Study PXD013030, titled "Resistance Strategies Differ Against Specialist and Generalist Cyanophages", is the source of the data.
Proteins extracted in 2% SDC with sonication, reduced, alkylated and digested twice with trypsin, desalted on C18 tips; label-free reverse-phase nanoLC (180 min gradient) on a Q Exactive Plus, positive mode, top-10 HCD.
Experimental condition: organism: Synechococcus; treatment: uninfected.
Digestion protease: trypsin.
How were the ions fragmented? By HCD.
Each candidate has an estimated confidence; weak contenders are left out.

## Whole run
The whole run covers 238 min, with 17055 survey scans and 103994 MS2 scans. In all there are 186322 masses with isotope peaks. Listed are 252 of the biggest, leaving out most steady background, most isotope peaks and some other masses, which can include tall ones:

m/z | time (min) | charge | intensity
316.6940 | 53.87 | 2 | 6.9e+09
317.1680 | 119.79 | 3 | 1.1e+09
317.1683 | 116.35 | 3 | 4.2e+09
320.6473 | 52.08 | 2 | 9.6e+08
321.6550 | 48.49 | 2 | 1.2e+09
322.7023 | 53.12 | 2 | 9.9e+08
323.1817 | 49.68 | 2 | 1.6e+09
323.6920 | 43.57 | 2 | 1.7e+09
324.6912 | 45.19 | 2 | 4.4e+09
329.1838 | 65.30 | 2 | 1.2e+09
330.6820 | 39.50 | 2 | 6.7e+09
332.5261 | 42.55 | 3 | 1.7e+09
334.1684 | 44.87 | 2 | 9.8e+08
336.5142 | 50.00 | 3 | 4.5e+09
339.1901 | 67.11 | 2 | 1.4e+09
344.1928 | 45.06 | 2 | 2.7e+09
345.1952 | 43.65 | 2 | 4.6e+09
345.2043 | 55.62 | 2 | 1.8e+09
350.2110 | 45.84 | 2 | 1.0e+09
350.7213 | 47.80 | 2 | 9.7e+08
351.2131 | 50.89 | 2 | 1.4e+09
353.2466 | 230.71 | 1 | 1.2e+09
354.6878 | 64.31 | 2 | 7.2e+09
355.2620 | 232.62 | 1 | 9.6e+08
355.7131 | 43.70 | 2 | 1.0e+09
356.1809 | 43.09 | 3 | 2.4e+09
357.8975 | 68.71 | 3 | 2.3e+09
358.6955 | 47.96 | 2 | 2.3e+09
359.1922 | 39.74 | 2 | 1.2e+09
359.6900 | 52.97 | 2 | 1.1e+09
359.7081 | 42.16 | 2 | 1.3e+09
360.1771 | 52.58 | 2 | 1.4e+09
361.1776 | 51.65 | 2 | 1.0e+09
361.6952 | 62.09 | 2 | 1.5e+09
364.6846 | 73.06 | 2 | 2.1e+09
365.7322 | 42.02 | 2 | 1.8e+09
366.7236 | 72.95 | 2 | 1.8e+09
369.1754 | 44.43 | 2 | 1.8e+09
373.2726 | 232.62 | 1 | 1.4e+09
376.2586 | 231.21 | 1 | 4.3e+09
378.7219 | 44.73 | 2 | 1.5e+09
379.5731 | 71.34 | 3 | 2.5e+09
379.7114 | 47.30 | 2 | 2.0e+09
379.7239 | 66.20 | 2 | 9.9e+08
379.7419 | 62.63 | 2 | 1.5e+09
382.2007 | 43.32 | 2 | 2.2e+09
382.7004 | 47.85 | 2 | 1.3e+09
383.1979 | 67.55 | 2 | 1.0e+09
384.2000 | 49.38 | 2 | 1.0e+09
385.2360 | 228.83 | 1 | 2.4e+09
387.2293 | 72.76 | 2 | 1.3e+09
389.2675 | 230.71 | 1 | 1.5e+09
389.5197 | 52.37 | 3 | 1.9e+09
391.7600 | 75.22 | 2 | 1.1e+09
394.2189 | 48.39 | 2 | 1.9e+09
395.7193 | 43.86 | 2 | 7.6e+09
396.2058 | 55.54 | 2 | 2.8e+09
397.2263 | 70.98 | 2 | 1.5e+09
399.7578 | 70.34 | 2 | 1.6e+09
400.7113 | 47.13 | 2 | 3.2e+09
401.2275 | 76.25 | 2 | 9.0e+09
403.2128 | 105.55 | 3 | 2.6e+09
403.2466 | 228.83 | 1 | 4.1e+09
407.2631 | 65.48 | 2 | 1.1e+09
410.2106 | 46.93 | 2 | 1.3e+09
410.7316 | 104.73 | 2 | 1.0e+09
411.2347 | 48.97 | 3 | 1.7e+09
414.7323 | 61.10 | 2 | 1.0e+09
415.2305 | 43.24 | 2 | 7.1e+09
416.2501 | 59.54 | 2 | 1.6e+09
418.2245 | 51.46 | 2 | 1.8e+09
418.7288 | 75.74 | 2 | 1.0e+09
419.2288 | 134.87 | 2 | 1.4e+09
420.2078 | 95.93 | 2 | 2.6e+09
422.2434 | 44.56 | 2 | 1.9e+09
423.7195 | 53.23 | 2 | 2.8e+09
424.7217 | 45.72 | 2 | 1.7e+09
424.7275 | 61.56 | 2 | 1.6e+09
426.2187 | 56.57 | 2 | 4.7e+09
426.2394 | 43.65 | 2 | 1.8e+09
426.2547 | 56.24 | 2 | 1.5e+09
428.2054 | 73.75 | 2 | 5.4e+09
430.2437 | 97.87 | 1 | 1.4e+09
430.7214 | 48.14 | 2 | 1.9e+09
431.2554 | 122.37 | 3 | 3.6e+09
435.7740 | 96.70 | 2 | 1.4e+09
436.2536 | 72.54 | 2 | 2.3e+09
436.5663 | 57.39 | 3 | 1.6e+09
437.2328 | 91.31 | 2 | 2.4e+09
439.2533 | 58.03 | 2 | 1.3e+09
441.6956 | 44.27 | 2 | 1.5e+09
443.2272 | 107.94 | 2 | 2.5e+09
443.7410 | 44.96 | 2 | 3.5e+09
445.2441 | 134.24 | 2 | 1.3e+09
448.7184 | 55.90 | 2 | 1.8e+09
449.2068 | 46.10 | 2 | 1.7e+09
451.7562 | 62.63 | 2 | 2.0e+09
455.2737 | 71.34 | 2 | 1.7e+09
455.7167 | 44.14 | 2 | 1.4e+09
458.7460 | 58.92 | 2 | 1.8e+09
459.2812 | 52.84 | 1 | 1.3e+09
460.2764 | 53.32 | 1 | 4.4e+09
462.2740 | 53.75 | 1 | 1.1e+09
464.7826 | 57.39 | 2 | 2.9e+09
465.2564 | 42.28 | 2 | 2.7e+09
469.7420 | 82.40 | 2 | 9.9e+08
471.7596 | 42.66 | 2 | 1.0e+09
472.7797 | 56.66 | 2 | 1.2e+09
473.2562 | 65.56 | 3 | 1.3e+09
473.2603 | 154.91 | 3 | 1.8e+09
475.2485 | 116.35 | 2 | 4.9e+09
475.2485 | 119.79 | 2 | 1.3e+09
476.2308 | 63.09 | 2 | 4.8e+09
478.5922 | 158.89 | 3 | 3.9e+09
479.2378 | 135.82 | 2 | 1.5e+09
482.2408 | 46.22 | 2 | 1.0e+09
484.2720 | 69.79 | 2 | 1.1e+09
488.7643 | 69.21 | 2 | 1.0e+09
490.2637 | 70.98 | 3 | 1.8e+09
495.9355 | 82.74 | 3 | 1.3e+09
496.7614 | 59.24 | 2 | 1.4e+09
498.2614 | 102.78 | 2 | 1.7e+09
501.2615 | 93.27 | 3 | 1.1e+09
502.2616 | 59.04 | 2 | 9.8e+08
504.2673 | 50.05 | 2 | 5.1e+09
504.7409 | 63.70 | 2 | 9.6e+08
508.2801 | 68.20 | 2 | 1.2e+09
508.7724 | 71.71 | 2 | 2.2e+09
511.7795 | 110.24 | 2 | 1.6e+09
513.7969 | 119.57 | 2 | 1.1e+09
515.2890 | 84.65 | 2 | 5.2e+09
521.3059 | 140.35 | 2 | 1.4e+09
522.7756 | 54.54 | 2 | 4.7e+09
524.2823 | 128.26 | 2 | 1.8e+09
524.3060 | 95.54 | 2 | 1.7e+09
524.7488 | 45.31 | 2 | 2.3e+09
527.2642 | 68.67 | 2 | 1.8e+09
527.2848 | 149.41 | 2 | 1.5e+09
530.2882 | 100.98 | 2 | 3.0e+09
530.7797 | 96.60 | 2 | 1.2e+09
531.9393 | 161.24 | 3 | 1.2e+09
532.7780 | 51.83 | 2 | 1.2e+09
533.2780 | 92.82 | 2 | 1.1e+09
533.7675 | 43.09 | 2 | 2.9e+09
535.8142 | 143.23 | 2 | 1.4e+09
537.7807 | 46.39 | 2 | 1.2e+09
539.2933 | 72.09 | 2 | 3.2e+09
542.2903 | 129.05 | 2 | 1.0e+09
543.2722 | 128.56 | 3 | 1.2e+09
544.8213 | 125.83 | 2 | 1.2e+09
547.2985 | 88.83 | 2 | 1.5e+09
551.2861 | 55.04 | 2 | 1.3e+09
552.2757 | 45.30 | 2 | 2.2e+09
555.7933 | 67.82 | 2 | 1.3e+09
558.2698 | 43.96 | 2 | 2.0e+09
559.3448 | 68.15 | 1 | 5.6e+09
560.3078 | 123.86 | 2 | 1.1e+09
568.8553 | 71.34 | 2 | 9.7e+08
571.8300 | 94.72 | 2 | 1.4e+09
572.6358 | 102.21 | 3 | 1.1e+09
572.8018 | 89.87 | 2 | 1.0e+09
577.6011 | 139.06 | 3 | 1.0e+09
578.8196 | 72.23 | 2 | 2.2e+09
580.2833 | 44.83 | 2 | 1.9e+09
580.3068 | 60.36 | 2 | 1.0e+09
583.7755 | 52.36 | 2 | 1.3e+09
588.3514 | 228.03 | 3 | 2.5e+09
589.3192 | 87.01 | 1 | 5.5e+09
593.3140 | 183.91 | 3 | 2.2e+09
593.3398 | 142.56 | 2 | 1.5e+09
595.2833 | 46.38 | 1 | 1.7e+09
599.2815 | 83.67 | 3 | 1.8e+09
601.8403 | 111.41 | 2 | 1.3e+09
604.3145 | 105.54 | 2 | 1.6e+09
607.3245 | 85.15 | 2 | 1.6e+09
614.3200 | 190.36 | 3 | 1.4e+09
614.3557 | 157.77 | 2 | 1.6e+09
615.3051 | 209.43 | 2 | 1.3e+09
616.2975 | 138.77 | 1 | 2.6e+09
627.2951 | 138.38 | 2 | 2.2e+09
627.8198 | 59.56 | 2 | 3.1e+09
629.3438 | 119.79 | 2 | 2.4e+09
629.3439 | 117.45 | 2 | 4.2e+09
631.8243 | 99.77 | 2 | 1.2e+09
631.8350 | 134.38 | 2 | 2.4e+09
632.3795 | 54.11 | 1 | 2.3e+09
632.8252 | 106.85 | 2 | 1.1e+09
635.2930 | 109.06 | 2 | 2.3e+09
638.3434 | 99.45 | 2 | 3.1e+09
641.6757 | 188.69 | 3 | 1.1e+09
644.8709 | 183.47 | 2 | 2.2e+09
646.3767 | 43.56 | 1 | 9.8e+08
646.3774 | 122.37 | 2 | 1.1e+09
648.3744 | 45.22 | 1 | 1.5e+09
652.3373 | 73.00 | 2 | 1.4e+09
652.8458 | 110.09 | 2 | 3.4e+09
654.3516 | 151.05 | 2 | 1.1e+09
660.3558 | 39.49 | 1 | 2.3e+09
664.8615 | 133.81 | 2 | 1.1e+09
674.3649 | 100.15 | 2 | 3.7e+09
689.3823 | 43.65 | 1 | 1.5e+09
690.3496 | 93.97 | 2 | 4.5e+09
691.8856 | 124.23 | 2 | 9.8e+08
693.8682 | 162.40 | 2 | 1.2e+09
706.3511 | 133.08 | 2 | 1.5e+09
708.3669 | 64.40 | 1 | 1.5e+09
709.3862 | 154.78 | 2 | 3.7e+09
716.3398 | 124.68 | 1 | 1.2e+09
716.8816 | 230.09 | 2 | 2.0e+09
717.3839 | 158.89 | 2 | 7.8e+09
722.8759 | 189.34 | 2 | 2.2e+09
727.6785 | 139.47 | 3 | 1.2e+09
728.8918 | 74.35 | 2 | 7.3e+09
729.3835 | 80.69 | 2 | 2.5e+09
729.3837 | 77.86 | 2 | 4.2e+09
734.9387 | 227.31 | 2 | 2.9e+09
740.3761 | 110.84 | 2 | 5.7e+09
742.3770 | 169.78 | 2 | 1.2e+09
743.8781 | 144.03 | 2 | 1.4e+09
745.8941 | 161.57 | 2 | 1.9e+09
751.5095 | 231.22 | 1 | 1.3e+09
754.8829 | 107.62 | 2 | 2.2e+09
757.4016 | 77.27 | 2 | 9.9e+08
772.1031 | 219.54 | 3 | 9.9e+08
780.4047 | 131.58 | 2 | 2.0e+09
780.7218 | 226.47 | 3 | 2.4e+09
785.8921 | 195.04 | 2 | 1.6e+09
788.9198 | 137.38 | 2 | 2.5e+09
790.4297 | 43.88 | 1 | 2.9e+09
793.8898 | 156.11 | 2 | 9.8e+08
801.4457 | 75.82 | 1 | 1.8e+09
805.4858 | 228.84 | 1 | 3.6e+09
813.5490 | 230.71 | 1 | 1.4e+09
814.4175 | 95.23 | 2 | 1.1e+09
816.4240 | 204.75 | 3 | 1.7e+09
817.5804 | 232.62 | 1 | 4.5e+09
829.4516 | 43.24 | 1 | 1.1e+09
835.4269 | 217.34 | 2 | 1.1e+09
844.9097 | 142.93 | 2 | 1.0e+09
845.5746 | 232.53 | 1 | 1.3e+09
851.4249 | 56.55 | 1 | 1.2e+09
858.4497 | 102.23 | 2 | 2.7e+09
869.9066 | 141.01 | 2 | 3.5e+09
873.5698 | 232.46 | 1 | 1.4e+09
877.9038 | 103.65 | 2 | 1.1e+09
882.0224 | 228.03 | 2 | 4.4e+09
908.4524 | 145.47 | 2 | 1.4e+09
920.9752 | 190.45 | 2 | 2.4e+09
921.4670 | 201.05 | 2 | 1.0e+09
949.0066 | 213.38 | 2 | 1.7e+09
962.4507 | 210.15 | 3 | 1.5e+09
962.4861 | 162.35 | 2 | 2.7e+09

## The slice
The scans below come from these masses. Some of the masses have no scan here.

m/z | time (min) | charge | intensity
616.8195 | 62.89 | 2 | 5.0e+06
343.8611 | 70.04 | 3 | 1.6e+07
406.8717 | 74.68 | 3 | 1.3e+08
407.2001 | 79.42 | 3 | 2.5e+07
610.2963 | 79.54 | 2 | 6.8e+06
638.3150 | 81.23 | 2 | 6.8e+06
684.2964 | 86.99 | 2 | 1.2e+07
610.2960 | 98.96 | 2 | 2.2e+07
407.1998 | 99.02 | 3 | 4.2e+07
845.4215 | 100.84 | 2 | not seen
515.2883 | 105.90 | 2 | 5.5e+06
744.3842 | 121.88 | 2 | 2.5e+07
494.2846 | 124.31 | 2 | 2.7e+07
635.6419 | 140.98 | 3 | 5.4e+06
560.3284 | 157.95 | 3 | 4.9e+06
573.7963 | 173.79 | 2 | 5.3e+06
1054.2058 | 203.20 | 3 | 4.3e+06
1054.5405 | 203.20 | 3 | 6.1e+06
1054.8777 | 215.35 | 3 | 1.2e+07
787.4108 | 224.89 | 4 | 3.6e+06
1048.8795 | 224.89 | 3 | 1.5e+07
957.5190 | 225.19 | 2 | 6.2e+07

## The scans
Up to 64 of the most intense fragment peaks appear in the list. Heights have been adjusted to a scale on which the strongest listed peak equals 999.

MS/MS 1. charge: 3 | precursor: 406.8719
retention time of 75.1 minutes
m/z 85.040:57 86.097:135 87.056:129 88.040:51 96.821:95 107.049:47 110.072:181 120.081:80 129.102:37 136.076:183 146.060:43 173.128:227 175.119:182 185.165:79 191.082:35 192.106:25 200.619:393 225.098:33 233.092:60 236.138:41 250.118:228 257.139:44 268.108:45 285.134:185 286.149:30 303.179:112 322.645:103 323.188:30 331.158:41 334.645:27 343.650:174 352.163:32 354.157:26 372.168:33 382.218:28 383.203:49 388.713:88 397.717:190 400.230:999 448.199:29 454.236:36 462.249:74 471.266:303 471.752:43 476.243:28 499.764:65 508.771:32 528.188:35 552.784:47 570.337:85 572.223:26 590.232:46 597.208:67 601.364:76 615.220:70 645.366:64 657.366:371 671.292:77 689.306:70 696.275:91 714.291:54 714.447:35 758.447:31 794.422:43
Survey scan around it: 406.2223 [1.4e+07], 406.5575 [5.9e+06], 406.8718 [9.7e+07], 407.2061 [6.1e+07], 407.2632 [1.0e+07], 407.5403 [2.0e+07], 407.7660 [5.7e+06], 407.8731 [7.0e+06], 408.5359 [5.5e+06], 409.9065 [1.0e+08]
Identified fragments:
m/z 400.23: y(3)
m/z 200.62: y(3)++
m/z 657.37: y(6)
m/z 471.27: y(4)
m/z 250.12: a(2)
m/z 397.72: y(7)++
m/z 285.13: internal FH
m/z 136.08: Imm-Y
m/z 175.12: y(1)
m/z 110.07: Imm-H
m/z 87.06: a(1)
m/z 303.18: y(2)
m/z 388.71: y(7)-H2O++
m/z 570.34: y(5)
m/z 120.08: Imm-F
m/z 462.25: y(8)-H2O++
m/z 383.20: y(3)-NH3
m/z 552.78: y(9)++
m/z 257.14: internal FH-CO
m/z 794.42: y(7)
m/z 236.14: y(4)++
m/z 454.24: y(4)-NH3
m/z 225.10: internal HS
m/z 372.17: internal FHS
m/z 286.15: y(2)-NH3
m/z 448.20: internal YFH
m/z 382.22: y(3)-H2O
m/z 354.16: internal FHS-H2O
m/z 192.11: y(3)-NH3++
Likeliest peptide: NYFHSVAPQR
Posterior probability: 0.99

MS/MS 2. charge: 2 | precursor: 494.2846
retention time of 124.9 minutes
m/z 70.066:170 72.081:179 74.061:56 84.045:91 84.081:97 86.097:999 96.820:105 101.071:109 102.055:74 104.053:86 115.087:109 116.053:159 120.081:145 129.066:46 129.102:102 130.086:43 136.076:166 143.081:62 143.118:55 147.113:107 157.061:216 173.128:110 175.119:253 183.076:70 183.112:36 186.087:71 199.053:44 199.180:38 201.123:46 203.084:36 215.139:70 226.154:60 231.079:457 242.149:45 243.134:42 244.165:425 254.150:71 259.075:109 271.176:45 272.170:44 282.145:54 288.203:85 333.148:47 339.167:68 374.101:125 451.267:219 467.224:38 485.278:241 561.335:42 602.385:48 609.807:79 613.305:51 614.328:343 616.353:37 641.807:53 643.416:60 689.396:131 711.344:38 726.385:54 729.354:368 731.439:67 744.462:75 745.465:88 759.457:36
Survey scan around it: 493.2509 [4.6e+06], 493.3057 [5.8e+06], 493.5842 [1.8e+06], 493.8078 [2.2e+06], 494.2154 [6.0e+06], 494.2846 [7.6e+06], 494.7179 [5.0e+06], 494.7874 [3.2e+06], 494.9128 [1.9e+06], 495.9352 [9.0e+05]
Identified fragments: no assignments
Likeliest peptide: no peptide assigned

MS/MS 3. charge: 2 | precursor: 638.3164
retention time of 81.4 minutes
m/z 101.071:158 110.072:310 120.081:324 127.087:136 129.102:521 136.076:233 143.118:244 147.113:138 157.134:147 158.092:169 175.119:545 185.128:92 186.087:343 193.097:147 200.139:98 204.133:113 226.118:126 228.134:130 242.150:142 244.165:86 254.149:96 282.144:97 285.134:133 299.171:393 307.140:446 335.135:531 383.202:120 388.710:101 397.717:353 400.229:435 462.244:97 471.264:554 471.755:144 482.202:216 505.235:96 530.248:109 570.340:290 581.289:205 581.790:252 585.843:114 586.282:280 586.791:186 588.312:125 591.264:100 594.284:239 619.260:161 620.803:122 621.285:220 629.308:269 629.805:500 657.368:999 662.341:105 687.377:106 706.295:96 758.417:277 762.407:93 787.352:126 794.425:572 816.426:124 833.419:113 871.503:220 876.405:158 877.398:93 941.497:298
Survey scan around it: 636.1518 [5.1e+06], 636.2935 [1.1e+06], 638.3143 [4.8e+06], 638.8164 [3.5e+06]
Compared with scan 1, this peptide measures about 57.02 Da heavier. Shared peaks include that scan's y(1), y(3), y(4), y(5), y(6), y(7) and y(7)++.
Identified fragments:
m/z 657.37: y(6)
m/z 794.43: y(7)
m/z 471.26: y(4)
m/z 175.12: y(1)
m/z 335.14: b(2)
m/z 629.81: precursor-NH3++
m/z 307.14: a(2)
m/z 400.23: y(3)
m/z 397.72: y(7)++
m/z 120.08: Imm-F
m/z 110.07: Imm-H
m/z 941.50: y(8)
m/z 570.34: y(5)
m/z 629.31: precursor-H2O++
m/z 136.08: Imm-Y
m/z 482.20: b(3)
m/z 158.09: y(1)-NH3
m/z 619.26: b(4)
m/z 876.41: b(7)
m/z 101.07: Imm-Q
m/z 285.13: internal FH
m/z 787.35: b(6)-H2O
m/z 226.12: internal PQ
m/z 383.20: y(3)-NH3
m/z 388.71: y(7)-H2O++
m/z 591.26: a(4)
m/z 462.24: y(8)-H2O++
m/z 706.30: b(5)
Likeliest peptide: (cam)-NYFHSVAPQR
Posterior probability: 0.70

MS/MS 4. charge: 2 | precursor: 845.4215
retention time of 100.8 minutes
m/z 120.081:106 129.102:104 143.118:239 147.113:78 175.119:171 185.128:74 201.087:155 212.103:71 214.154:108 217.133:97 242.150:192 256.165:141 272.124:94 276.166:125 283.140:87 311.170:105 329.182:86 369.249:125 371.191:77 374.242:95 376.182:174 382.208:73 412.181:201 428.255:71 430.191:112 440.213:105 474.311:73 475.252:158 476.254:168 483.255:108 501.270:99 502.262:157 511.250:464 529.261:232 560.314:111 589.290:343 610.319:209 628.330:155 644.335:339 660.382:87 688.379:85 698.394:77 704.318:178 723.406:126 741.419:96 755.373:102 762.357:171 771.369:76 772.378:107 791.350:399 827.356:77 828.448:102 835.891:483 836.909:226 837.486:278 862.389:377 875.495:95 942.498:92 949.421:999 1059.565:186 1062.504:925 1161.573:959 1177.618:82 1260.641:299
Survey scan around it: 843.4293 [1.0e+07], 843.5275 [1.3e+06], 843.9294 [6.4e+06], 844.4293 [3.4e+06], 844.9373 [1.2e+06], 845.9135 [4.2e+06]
Identified fragments:
m/z 949.42: y(9)
m/z 1161.57: y(11)
m/z 1062.50: y(10)
m/z 511.25: b(6)-H2O
m/z 791.35: y(7)
m/z 862.39: y(8)
m/z 589.29: y(5)
m/z 1260.64: y(12)
m/z 529.26: b(6)
m/z 836.91: precursor-NH3++
m/z 610.32: b(7)-H2O
m/z 412.18: b(5)-H2O
m/z 704.32: y(6)
m/z 175.12: y(1)
m/z 502.26: y(4)
m/z 628.33: b(7)
m/z 201.09: b(2)
m/z 723.41: b(8)-H2O
m/z 276.17: y(2)
m/z 430.19: b(5)
m/z 828.45: b(9)
m/z 741.42: b(8)
m/z 272.12: b(3)
m/z 329.18: internal AGTV
Likeliest peptide: AEAGTVVLSASDSPETR
Posterior probability: 0.99

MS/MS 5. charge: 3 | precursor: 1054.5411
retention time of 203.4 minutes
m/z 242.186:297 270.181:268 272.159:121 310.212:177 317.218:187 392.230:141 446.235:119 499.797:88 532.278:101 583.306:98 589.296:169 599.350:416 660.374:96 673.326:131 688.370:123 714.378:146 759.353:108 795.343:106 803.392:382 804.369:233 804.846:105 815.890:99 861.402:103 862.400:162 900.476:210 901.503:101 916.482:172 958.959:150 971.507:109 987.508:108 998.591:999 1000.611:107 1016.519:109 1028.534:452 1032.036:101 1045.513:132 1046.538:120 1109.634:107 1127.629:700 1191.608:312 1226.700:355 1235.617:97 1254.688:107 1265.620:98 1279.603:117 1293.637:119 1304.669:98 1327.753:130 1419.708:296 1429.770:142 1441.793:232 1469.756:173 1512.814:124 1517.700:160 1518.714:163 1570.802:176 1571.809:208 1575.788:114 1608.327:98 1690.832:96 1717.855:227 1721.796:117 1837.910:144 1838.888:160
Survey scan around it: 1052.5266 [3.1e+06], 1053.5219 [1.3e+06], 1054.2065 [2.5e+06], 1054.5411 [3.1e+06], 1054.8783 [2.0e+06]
Identified fragments:
m/z 998.59: y(10)
m/z 1127.63: y(11)
m/z 1028.53: y(20)-H2O++
m/z 1226.70: y(12)
m/z 270.18: internal VAV
m/z 1441.79: y(14)
m/z 317.22: y(3)
m/z 310.21: b(3)-H2O
m/z 1518.71: b(16)-H2O isotope
m/z 1517.70: b(16)-H2O
m/z 1327.75: y(13)
m/z 1512.81: y(15)
m/z 1016.52: b(11)
m/z 1109.63: y(11)-H2O
m/z 583.31: internal PGDTVL
m/z 499.80: y(10)++
Likeliest peptide: LTLPMSGTGSAAM(ox)EATLANTVEPGDTVLVAVK as its M+1 isotope
Posterior probability: 0.75
Alternatives: LTLPM(ox)SGTGSAAMEATLANTVEPGDTVLVAVK as its M+1 isotope [0.10]
Positional isomers that this scan does not fully resolve.

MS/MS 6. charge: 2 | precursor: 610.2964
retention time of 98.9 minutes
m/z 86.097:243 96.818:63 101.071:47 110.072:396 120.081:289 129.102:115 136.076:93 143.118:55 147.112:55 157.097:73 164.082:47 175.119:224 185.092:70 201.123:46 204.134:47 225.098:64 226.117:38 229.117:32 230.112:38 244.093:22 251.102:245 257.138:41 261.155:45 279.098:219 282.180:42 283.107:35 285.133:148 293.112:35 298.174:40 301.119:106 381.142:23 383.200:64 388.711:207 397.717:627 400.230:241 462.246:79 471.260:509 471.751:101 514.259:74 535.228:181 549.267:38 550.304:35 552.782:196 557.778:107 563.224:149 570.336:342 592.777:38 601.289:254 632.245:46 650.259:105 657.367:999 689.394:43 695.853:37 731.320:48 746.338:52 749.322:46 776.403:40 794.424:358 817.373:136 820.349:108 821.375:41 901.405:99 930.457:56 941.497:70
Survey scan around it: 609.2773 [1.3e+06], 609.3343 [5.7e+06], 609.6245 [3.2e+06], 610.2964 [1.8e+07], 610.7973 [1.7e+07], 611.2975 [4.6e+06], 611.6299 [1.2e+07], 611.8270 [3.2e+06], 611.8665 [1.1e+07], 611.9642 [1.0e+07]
Relative to scan 1, the neutral mass is about 0.98 Da heavier. Shared peaks include that scan's y(1), y(3), y(5), y(6), y(7), y(7)++ and y(9)++.
Identified fragments:
m/z 657.37: y(6)
m/z 397.72: y(7)++
m/z 110.07: Imm-H
m/z 794.42: y(7)
m/z 570.34: y(5)
m/z 120.08: Imm-F
m/z 601.29: precursor-H2O++
m/z 251.10: a(2)
m/z 400.23: y(3)
m/z 175.12: y(1)
m/z 279.10: b(2)
m/z 388.71: y(7)-H2O++
m/z 552.78: y(9)++
m/z 535.23: a(4)
m/z 563.22: b(4)
m/z 285.13: internal FH
m/z 650.26: b(5)
m/z 136.08: Imm-Y
m/z 462.25: y(8)-H2O++
m/z 941.50: y(8)
m/z 383.20: y(3)-NH3
m/z 225.10: internal HS
m/z 731.32: b(6)-H2O
m/z 101.07: Imm-Q
m/z 632.25: b(5)-H2O
m/z 749.32: b(6)
m/z 257.14: internal FH-CO
m/z 226.12: internal PQ
Likeliest peptide: N(deam)YFHSVAPQR
Posterior probability: 0.99

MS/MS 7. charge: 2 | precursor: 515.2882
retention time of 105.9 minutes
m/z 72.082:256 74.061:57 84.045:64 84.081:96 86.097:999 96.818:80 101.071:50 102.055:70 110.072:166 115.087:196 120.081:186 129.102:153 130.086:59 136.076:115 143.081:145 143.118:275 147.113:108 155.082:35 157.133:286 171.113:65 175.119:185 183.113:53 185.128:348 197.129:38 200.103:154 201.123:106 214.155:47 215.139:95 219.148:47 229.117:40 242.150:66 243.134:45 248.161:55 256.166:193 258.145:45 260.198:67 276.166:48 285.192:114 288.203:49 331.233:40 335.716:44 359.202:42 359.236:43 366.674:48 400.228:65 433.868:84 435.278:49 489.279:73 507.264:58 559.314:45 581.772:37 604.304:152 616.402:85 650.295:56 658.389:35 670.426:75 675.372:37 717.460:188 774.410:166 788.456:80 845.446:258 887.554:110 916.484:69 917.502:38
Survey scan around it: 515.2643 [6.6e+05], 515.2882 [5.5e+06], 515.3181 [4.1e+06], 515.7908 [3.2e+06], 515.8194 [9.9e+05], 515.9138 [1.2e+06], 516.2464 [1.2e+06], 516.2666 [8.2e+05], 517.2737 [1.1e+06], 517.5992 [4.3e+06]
Identified fragments:
m/z 86.10: Imm-L/I
m/z 185.13: b(2)
m/z 157.13: a(2)
m/z 143.12: internal GL-CO
m/z 845.45: y(8)
m/z 72.08: Imm-V
m/z 115.09: internal AA-CO
m/z 256.17: b(3)
m/z 175.12: y(1)
m/z 774.41: y(7)
m/z 200.10: internal AAG
m/z 604.30: y(5)
m/z 143.08: internal AA
m/z 201.12: internal VT
m/z 489.28: y(4)
m/z 916.48: y(9)
m/z 242.15: internal AGL
m/z 171.11: internal GL
m/z 74.06: Imm-T
m/z 183.11: internal VT-H2O
m/z 276.17: y(2)
m/z 359.20: y(6)++
m/z 229.12: internal LD
Likeliest peptide: LAAGLDNVTR
Posterior probability: 0.99

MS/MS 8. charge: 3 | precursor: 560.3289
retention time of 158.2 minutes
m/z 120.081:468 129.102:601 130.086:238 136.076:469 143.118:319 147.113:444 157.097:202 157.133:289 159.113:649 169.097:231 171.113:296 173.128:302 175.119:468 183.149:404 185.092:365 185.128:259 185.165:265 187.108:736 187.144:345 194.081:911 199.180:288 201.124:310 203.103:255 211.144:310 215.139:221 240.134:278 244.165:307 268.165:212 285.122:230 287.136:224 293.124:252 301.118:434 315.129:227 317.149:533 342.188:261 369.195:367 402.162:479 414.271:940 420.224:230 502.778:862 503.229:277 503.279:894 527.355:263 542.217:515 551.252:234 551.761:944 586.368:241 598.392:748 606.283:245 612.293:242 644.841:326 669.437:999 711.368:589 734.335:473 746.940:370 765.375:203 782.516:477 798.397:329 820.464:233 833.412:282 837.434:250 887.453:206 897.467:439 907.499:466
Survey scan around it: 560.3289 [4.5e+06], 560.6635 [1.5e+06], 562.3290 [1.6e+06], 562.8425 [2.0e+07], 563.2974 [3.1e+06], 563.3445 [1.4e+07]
Identified fragments:
m/z 414.27: y(4)
m/z 598.39: y(6)
m/z 187.11: b(2)
m/z 159.11: y(3)++
m/z 129.10: y(1)-H2O
m/z 782.52: y(8)
m/z 147.11: y(1)
m/z 897.47: b(9)
m/z 746.94: y(15)++
m/z 798.40: b(8)
m/z 527.36: y(5)
m/z 130.09: y(1)-NH3
m/z 169.10: b(2)-H2O
m/z 268.17: internal PAV
Likeliest peptide: VSPEKADAVLAALPAVK
Posterior probability: 0.99

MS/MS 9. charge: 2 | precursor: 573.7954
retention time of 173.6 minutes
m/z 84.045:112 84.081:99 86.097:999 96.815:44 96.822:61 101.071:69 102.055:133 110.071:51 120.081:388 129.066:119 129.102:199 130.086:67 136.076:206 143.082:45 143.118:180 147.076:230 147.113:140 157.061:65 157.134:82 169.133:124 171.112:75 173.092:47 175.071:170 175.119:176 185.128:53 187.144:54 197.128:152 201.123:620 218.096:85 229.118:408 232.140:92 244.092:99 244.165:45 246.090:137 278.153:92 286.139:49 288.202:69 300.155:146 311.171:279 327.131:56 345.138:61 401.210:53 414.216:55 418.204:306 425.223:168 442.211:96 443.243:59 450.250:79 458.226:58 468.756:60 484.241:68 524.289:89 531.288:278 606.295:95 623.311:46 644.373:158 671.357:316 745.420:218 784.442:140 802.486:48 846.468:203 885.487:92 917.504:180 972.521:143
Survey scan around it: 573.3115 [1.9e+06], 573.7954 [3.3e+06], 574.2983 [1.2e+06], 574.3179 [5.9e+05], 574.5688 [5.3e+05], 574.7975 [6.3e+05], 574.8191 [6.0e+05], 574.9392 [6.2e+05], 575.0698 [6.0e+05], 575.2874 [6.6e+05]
Identified fragments:
m/z 86.10: Imm-L/I
m/z 120.08: Imm-F
m/z 671.36: y(5)
m/z 147.08: a(2)
m/z 129.10: y(1)-H2O
m/z 175.07: b(2)
m/z 425.22: y(3)
m/z 972.52: y(8)
m/z 147.11: y(1)
m/z 784.44: y(6)
m/z 84.08: Imm-K-NH3
m/z 244.09: b(3)-H2O
m/z 278.15: y(2)
m/z 885.49: y(7)
m/z 524.29: y(4)
m/z 130.09: y(1)-NH3
m/z 157.06: b(2)-H2O
m/z 345.14: b(4)-H2O
m/z 443.24: y(7)++
m/z 458.23: b(5)-H2O
Likeliest peptide: SSSTIFVFMK
Posterior probability: 0.99

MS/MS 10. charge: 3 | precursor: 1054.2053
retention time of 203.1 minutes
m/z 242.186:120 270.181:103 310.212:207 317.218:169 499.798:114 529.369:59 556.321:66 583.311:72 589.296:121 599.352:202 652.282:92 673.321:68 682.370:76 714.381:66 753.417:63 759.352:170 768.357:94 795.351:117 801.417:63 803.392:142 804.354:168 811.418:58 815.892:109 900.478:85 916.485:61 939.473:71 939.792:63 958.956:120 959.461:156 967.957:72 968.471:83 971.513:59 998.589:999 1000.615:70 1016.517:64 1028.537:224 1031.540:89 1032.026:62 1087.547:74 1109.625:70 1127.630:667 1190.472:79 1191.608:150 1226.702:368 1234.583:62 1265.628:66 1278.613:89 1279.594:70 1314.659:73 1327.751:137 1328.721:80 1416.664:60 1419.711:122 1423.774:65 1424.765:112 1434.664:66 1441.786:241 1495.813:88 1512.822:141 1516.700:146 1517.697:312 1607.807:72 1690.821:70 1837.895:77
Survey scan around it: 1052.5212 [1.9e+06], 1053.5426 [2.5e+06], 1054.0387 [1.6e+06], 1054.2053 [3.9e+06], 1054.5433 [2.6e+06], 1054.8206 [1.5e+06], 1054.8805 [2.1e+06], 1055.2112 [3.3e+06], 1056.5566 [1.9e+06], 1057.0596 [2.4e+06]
Identified fragments:
m/z 998.59: y(10)
m/z 1127.63: y(11)
m/z 1226.70: y(12)
m/z 1517.70: b(16)-H2O
m/z 1441.79: y(14)
m/z 1028.54: y(20)-H2O++
m/z 310.21: b(3)-H2O
m/z 317.22: y(3)
m/z 1512.82: y(15)
m/z 1327.75: y(13)
m/z 499.80: y(10)++
m/z 1424.77: y(14)-NH3
m/z 270.18: internal VAV
m/z 1495.81: y(15)-NH3
m/z 1087.55: b(12)
m/z 583.31: internal PGDTVL
m/z 1109.63: y(11)-H2O
m/z 556.32: b(5)
m/z 1434.66: b(15)
m/z 1423.77: y(14)-H2O
m/z 1016.52: b(11)
m/z 801.42: b(8)
m/z 1234.58: b(13)
m/z 1416.66: b(15)-H2O
m/z 529.37: y(5)
Likeliest peptide: LTLPMSGTGSAAM(ox)EATLANTVEPGDTVLVAVK
Posterior probability: 0.90

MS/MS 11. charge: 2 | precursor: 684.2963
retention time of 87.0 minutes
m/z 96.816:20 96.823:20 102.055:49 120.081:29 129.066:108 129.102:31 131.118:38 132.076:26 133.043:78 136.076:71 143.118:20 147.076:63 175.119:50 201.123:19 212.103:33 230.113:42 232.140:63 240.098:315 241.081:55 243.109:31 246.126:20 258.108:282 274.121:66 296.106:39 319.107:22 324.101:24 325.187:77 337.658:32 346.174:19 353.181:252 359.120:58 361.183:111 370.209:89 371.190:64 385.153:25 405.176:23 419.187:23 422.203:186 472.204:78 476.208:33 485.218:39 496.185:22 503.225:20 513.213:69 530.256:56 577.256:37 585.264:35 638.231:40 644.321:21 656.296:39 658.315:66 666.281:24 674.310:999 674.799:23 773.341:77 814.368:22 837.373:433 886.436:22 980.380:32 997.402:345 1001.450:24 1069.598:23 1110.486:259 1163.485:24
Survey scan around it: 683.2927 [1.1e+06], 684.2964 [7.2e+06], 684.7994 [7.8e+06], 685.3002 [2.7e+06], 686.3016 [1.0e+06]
Identified fragments:
m/z 674.31: y(6)
m/z 837.37: y(7)
m/z 997.40: y(8)
m/z 240.10: b(2)-H2O
m/z 258.11: b(2)
m/z 1110.49: y(9)
m/z 353.18: b(3)-H2O
m/z 361.18: y(3)
m/z 133.04: Imm-C(cam)
m/z 136.08: Imm-Y
m/z 513.21: b(4)-H2O
m/z 274.12: internal LC(cam)
m/z 371.19: b(3)
m/z 232.14: y(2)
m/z 241.08: b(2)-NH3
m/z 175.12: y(1)
m/z 102.06: a(1)
m/z 230.11: a(2)
m/z 296.11: internal C(cam)Y-CO
m/z 656.30: y(6)-H2O
m/z 577.26: y(5)
m/z 476.21: y(4)
m/z 980.38: y(8)-NH3
m/z 337.66: y(6)++
m/z 324.10: internal C(cam)Y
m/z 419.19: y(7)++
m/z 246.13: internal LC(cam)-CO
Likeliest peptide: EQLC(cam)YPTDEGR
Posterior probability: 0.99

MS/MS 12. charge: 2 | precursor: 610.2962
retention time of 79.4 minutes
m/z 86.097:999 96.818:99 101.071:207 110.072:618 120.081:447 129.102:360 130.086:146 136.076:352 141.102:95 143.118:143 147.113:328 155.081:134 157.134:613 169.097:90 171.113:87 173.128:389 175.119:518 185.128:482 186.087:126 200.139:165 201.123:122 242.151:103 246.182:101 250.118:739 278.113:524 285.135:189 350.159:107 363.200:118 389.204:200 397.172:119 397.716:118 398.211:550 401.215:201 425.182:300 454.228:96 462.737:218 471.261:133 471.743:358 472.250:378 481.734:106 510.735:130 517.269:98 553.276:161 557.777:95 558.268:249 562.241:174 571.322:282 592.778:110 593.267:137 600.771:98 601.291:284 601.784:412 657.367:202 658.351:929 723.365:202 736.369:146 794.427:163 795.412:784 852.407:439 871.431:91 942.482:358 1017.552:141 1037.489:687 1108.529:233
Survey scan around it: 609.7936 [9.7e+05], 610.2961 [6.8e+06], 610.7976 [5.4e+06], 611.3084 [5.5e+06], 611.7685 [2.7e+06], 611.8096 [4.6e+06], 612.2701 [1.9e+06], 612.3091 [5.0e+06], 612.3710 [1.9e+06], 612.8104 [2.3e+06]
Relative to scan 1, this peptide measures about 0.98 Da heavier. Shared peaks include that scan's y(1). Moved by the same mass: that scan's y(3) to 401.22, y(4) to 472.25, y(5) to 571.32, y(6) to 658.35, y(7) to 795.41.
Identified fragments:
m/z 658.35: y(6)
m/z 795.41: y(7)
m/z 250.12: a(2)
m/z 110.07: Imm-H
m/z 398.21: y(7)++
m/z 278.11: b(2)
m/z 175.12: y(1)
m/z 120.08: Imm-F
m/z 601.78: precursor-NH3++
m/z 472.25: y(4)
m/z 942.48: y(8)
m/z 471.74: y(8)++
m/z 136.08: Imm-Y
m/z 425.18: b(3)
m/z 601.29: precursor-H2O++
m/z 571.32: y(5)
m/z 462.74: y(8)-H2O++
m/z 401.22: y(3)
m/z 389.20: y(7)-H2O++
m/z 285.14: internal FH
m/z 562.24: b(4)
m/z 553.28: y(9)++
m/z 143.12: internal VA-CO
m/z 141.10: internal AP-CO
m/z 169.10: internal AP
m/z 171.11: internal VA
Likeliest peptide: NYFHSVAPQ(deam)R
Posterior probability: 0.98

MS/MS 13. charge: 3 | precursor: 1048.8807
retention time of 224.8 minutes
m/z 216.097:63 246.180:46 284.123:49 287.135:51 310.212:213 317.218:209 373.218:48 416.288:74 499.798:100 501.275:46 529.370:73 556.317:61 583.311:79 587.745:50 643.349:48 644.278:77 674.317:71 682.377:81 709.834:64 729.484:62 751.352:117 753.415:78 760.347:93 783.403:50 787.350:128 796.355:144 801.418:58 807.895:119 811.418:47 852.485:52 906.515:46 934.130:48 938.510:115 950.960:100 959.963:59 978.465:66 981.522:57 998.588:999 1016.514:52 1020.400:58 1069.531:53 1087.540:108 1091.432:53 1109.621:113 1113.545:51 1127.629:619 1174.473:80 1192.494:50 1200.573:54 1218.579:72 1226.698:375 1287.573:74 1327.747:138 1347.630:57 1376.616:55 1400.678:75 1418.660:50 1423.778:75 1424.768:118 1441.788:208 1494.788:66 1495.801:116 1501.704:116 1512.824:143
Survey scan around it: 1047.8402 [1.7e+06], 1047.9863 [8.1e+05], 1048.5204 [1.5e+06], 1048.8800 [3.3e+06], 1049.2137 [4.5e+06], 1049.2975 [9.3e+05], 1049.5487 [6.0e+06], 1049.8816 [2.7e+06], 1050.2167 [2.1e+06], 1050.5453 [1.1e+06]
Compared with scan 10, the neutral mass is about 15.97 Da lighter. Recurring here: that scan's y(5), y(10), y(10)++, y(11), y(12), y(13), y(14) and y(15). Moved by the same mass: scan 10's b(15) to 1418.66.
Identified fragments:
m/z 998.59: y(10)
m/z 1127.63: y(11)
m/z 1226.70: y(12)
m/z 310.21: b(3)-H2O
m/z 317.22: y(3)
m/z 1441.79: y(14)
m/z 1512.82: y(15)
m/z 1327.75: y(13)
m/z 1424.77: y(14)-NH3
m/z 1501.70: b(16)-H2O
m/z 1495.80: y(15)-NH3
m/z 1109.62: y(11)-H2O
m/z 1087.54: b(12)
m/z 499.80: y(10)++
m/z 583.31: internal PGDTVL
m/z 1423.78: y(14)-H2O
m/z 416.29: y(4)
m/z 529.37: y(5)
m/z 1218.58: b(13)
m/z 216.10: internal NT
m/z 729.48: y(7)
m/z 556.32: b(5)
m/z 801.42: b(8)
m/z 1347.63: b(14)
m/z 1200.57: b(13)-H2O
m/z 1069.53: b(12)-H2O
m/z 1016.51: b(11)
m/z 287.14: internal ANT
m/z 783.40: b(8)-H2O
m/z 1418.66: b(15)
m/z 284.12: internal EPG
m/z 643.35: b(6)
m/z 246.18: y(2)
Likeliest peptide: LTLPMSGTGSAAMEATLANTVEPGDTVLVAVK
Posterior probability: 0.99

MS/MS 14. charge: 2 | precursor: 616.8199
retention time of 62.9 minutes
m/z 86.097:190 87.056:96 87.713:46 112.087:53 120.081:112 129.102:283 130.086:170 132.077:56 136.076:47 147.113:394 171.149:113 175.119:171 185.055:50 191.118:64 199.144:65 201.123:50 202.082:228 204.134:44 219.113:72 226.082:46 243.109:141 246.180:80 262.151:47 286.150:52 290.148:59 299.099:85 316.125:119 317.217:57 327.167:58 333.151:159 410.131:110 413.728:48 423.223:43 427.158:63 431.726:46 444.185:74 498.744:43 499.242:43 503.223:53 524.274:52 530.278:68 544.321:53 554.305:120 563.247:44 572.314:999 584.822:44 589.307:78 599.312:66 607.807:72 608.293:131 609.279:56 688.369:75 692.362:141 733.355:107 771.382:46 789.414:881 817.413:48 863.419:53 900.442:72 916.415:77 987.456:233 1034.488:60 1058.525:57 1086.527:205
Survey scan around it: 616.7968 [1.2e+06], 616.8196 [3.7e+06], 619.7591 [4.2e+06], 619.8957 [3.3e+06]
Identified fragments:
m/z 147.11: y(1)
m/z 129.10: y(1)-H2O
m/z 987.46: b(9)
m/z 1086.53: b(10)
m/z 130.09: y(1)-NH3
m/z 171.15: a(2)
m/z 246.18: y(2)
m/z 916.42: b(8)
m/z 607.81: precursor-H2O++
m/z 199.14: b(2)
m/z 1034.49: y(9)
m/z 317.22: y(3)
m/z 1058.53: a(10)
m/z 112.09: Imm-R-NH3
m/z 431.73: y(7)++
Likeliest peptide: VVGDREMEAVK
Posterior probability: 0.98

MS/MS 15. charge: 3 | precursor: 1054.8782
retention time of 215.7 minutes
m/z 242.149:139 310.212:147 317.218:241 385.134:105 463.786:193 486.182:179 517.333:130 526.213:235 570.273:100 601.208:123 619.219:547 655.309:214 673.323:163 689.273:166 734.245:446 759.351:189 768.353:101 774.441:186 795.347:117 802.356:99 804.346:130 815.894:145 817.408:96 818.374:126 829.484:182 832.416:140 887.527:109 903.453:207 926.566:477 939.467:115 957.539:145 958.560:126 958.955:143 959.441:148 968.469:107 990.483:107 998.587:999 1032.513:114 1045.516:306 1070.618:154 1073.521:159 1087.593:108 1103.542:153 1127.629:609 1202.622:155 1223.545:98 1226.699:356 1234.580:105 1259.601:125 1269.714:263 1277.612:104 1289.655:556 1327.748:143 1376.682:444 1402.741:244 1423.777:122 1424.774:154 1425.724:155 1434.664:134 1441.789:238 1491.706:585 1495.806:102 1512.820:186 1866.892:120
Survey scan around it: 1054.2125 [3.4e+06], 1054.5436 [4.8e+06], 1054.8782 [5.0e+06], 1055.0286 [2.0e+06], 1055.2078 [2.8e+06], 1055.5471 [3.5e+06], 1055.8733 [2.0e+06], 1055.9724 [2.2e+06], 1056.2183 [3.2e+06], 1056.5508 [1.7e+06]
Identified fragments:
m/z 998.59: y(10)
m/z 1127.63: y(11)
m/z 1226.70: y(12)
m/z 317.22: y(3)
m/z 1441.79: y(14)
m/z 1512.82: y(15)
m/z 1424.77: y(14)-NH3
m/z 1103.54: b(12)
m/z 310.21: b(3)-H2O
m/z 1327.75: y(13)
m/z 1434.66: b(15)
m/z 1423.78: y(14)-H2O
m/z 1032.51: b(11)
m/z 1234.58: b(13)
m/z 1495.81: y(15)-NH3
m/z 817.41: b(8)
Likeliest peptide: LTLPM(ox)SGTGSAAMEATLANTVEPGDTVLVAVK as its M+2 isotope
Posterior probability: 0.85

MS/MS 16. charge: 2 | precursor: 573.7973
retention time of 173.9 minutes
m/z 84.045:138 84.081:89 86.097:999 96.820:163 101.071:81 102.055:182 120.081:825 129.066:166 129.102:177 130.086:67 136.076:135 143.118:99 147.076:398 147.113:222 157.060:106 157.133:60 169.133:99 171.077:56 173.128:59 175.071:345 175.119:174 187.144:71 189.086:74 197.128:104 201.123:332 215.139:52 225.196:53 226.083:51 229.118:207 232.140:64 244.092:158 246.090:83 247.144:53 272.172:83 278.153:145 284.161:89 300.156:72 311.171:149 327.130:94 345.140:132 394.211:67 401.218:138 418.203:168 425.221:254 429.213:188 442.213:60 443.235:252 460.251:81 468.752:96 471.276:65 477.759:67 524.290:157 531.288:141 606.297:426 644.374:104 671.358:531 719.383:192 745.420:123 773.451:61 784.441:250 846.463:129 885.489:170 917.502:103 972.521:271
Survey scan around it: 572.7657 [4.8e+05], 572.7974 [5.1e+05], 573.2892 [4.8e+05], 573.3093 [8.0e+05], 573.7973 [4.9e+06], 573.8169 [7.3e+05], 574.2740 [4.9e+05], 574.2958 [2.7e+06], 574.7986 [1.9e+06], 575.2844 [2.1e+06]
The same precursor as scan 9 and at about the same time. Shared peaks include that scan's y(1), y(2), y(3), y(4), y(5), y(6), y(7) and y(8).
Identified fragments:
m/z 86.10: Imm-L/I
m/z 120.08: Imm-F
m/z 671.36: y(5)
m/z 147.08: a(2)
m/z 175.07: b(2)
m/z 972.52: y(8)
m/z 425.22: y(3)
m/z 784.44: y(6)
m/z 147.11: y(1)
m/z 129.10: y(1)-H2O
m/z 885.49: y(7)
m/z 244.09: b(3)-H2O
m/z 524.29: y(4)
m/z 278.15: y(2)
m/z 345.14: b(4)-H2O
m/z 157.06: b(2)-H2O
m/z 197.13: internal TI-H2O
m/z 84.08: Imm-K-NH3
m/z 189.09: internal ST
m/z 187.14: internal TI-CO
m/z 394.21: internal FVF
m/z 130.09: y(1)-NH3
m/z 477.76: y(8)-H2O++
m/z 171.08: internal ST-H2O
m/z 247.14: internal FV
m/z 215.14: internal TI
Likeliest peptide: SSSTIFVFMK
Posterior probability: 0.99

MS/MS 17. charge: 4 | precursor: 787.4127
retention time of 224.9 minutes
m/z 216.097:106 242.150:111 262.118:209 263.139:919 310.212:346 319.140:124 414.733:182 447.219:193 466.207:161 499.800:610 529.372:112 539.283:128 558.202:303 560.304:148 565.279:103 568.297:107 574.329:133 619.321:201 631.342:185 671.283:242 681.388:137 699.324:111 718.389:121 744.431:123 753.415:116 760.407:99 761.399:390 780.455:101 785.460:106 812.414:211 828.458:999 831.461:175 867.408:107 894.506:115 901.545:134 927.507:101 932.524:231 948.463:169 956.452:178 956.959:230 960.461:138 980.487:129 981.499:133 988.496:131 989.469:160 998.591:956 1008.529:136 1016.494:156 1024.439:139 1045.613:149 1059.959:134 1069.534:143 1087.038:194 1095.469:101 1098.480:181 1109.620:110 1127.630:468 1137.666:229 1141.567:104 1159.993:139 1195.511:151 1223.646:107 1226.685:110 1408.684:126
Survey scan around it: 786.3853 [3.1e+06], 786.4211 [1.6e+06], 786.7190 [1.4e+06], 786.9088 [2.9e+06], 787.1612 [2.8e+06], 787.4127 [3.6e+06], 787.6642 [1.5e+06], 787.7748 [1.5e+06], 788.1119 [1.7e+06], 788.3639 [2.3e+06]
Identified fragments:
m/z 998.59: y(10)
m/z 499.80: y(10)++
m/z 1127.63: y(11)
m/z 310.21: b(3)-H2O
m/z 1016.49: b(11)
m/z 1069.53: b(12)-H2O
m/z 901.55: y(9)
m/z 529.37: y(5)
m/z 1226.69: y(12)
m/z 1109.62: y(11)-H2O
m/z 216.10: internal GTG
Likeliest peptide: LTLPMSGTGSAAMEATLANTVEPGDTVLVAVK as its M+2 isotope
Posterior probability: 0.55

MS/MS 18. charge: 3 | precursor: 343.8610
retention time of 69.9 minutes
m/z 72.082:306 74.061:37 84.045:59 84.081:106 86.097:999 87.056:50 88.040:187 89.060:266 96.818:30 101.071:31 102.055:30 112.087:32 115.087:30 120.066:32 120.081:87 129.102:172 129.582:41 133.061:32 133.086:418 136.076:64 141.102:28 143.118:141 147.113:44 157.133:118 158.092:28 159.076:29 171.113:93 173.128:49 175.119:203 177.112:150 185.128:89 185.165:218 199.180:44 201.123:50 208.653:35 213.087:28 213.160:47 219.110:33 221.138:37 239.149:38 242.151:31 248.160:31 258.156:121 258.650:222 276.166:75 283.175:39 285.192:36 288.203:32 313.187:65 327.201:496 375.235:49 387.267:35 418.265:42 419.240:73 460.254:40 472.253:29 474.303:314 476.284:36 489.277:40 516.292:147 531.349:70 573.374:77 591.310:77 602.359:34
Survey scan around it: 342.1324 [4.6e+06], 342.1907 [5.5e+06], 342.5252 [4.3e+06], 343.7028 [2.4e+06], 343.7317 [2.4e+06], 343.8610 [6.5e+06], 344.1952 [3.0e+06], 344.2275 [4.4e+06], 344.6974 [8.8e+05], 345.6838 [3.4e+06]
The same neutral mass as scan 7, in a different charge state, but 36 min earlier. Recurring here: scan 7's b(2), y(1), y(2) and y(4).
Identified fragments:
m/z 86.10: Imm-L/I
m/z 72.08: Imm-V
m/z 175.12: y(1)
m/z 88.04: Imm-D
m/z 258.16: y(2)-H2O
m/z 157.13: a(2)
m/z 185.13: b(2)
m/z 276.17: y(2)
m/z 313.19: b(4)
m/z 87.06: Imm-N
m/z 375.24: y(3)
m/z 129.58: y(2)-H2O++
m/z 489.28: y(4)
m/z 74.06: Imm-T
m/z 285.19: a(4)
m/z 112.09: Imm-R-NH3
m/z 242.15: internal AGL
m/z 472.25: y(4)-NH3
m/z 158.09: y(1)-NH3
Likeliest peptide: LAAGLDNVTR
Posterior probability: 0.99

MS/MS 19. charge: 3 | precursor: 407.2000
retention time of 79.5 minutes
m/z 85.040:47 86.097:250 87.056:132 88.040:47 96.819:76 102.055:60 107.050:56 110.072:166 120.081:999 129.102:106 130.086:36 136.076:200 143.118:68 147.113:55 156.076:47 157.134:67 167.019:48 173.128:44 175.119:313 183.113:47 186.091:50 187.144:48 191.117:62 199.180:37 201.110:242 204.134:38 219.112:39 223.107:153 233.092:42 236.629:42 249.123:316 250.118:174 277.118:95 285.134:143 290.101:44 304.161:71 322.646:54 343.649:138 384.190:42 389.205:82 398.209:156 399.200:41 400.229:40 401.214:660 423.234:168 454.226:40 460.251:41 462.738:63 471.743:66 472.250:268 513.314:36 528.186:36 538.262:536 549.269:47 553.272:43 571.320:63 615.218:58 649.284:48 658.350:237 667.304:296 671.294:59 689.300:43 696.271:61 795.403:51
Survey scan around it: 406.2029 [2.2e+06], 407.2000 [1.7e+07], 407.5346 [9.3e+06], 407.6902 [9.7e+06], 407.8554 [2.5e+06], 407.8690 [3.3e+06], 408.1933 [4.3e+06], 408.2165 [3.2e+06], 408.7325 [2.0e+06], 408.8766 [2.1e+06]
Same neutral mass as scan 12, in a different charge state and at about the same time. Shared peaks include scan 12's y(3), y(4), y(5), y(6), y(7), y(7)++, y(8)++ and y(9)++.
Identified fragments:
m/z 120.08: Imm-F
m/z 401.21: y(3)
m/z 175.12: y(1)
m/z 472.25: y(4)
m/z 201.11: y(3)++
m/z 658.35: y(6)
m/z 136.08: Imm-Y
m/z 250.12: a(2)
m/z 110.07: Imm-H
m/z 398.21: y(7)++
m/z 285.13: internal FH
m/z 87.06: a(1)
m/z 389.21: y(7)-H2O++
m/z 304.16: y(2)
m/z 471.74: y(8)++
m/z 571.32: y(5)
m/z 462.74: y(8)-H2O++
m/z 795.40: y(7)
m/z 553.27: y(9)++
m/z 236.63: y(4)++
m/z 384.19: y(3)-NH3
Likeliest peptide: NYFHSVAPQ(deam)R
Posterior probability: 0.99

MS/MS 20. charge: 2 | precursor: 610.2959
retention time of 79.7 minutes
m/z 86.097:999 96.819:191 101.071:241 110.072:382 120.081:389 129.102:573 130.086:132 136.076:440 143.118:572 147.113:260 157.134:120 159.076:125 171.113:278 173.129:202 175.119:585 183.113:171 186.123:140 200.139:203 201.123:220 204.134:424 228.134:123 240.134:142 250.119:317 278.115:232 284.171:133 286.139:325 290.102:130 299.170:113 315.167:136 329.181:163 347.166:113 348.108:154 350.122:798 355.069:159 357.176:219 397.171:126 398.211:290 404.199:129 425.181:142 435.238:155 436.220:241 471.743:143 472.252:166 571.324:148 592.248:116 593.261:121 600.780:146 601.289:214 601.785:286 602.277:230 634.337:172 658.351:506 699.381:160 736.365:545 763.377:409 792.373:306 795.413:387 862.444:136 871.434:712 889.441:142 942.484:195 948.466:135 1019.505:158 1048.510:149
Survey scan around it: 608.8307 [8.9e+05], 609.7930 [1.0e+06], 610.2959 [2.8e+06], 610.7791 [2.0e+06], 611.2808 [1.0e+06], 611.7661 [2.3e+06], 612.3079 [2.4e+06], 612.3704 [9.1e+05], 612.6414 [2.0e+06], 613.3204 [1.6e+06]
The same precursor as scan 12 and at about the same time. Shared peaks include scan 12's y(1), y(4), y(5), y(6), y(7), y(7)++, y(8) and y(8)++.
Identified fragments:
m/z 175.12: y(1)
m/z 658.35: y(6)
m/z 136.08: Imm-Y
m/z 120.08: Imm-F
m/z 795.41: y(7)
m/z 110.07: Imm-H
m/z 250.12: a(2)
m/z 398.21: y(7)++
m/z 601.79: precursor-NH3++
m/z 278.12: b(2)
m/z 601.29: precursor-H2O++
m/z 942.48: y(8)
m/z 472.25: y(4)
m/z 571.32: y(5)
m/z 471.74: y(8)++
m/z 425.18: b(3)
Likeliest peptide: NYFHSVAPQ(deam)R
Posterior probability: 0.95

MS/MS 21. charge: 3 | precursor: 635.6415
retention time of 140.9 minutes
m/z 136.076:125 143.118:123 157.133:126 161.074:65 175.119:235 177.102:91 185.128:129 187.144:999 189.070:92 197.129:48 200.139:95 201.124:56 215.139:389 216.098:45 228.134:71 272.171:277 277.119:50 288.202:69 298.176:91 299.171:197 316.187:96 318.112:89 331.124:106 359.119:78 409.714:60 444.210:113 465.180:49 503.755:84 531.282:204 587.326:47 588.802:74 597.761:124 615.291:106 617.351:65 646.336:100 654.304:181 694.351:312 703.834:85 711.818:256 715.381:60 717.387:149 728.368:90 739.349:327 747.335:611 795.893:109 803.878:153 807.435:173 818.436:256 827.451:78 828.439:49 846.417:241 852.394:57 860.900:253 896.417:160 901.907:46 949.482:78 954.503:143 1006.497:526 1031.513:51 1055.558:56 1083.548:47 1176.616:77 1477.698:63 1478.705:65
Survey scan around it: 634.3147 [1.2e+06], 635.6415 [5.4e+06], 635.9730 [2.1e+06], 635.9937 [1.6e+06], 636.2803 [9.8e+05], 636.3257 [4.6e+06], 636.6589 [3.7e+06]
Identified fragments:
m/z 747.34: y(13)++
m/z 711.82: y(12)++
m/z 860.90: y(15)++
m/z 175.12: y(1)
m/z 299.17: b(3)
m/z 654.30: y(11)++
m/z 896.42: y(16)++
m/z 803.88: y(14)++
m/z 185.13: b(2)
m/z 157.13: a(2)
m/z 597.76: y(10)++
m/z 409.71: y(7)++
Likeliest peptide: LANLADLTC(cam)DSDGRLDR
Posterior probability: 0.99
Looks chimeric with: SQDLVLPMDPR, 2+, precursor 635.83. Ions: b(2) 216.10, y(2) 272.17, b(3) 331.12, b(4) 444.21, y(5) 615.29, y(9) 1055.56

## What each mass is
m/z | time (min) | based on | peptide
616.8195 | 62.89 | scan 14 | VVGDREMEAVK
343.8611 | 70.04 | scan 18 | LAAGLDNVTR
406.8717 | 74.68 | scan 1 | NYFHSVAPQR
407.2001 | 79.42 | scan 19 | NYFHSVAPQ(deam)R
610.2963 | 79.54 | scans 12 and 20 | NYFHSVAPQ(deam)R
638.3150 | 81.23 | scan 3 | (cam)-NYFHSVAPQR (uncertain)
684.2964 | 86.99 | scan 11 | EQLC(cam)YPTDEGR
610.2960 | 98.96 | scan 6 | N(deam)YFHSVAPQR
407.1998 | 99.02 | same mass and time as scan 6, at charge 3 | N(deam)YFHSVAPQR
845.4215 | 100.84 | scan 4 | AEAGTVVLSASDSPETR
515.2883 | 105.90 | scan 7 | LAAGLDNVTR
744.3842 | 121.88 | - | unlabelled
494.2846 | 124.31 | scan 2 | unlabelled
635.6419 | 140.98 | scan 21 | LANLADLTC(cam)DSDGRLDR
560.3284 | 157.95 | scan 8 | VSPEKADAVLAALPAVK
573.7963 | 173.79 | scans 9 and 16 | SSSTIFVFMK
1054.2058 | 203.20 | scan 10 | LTLPMSGTGSAAM(ox)EATLANTVEPGDTVLVAVK
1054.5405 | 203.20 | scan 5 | LTLPMSGTGSAAM(ox)EATLANTVEPGDTVLVAVK as its M+1 isotope (site uncertain)
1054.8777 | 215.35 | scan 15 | LTLPM(ox)SGTGSAAMEATLANTVEPGDTVLVAVK as its M+2 isotope
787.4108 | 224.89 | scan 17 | LTLPMSGTGSAAMEATLANTVEPGDTVLVAVK as its M+2 isotope (uncertain)
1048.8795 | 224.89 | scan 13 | LTLPMSGTGSAAMEATLANTVEPGDTVLVAVK
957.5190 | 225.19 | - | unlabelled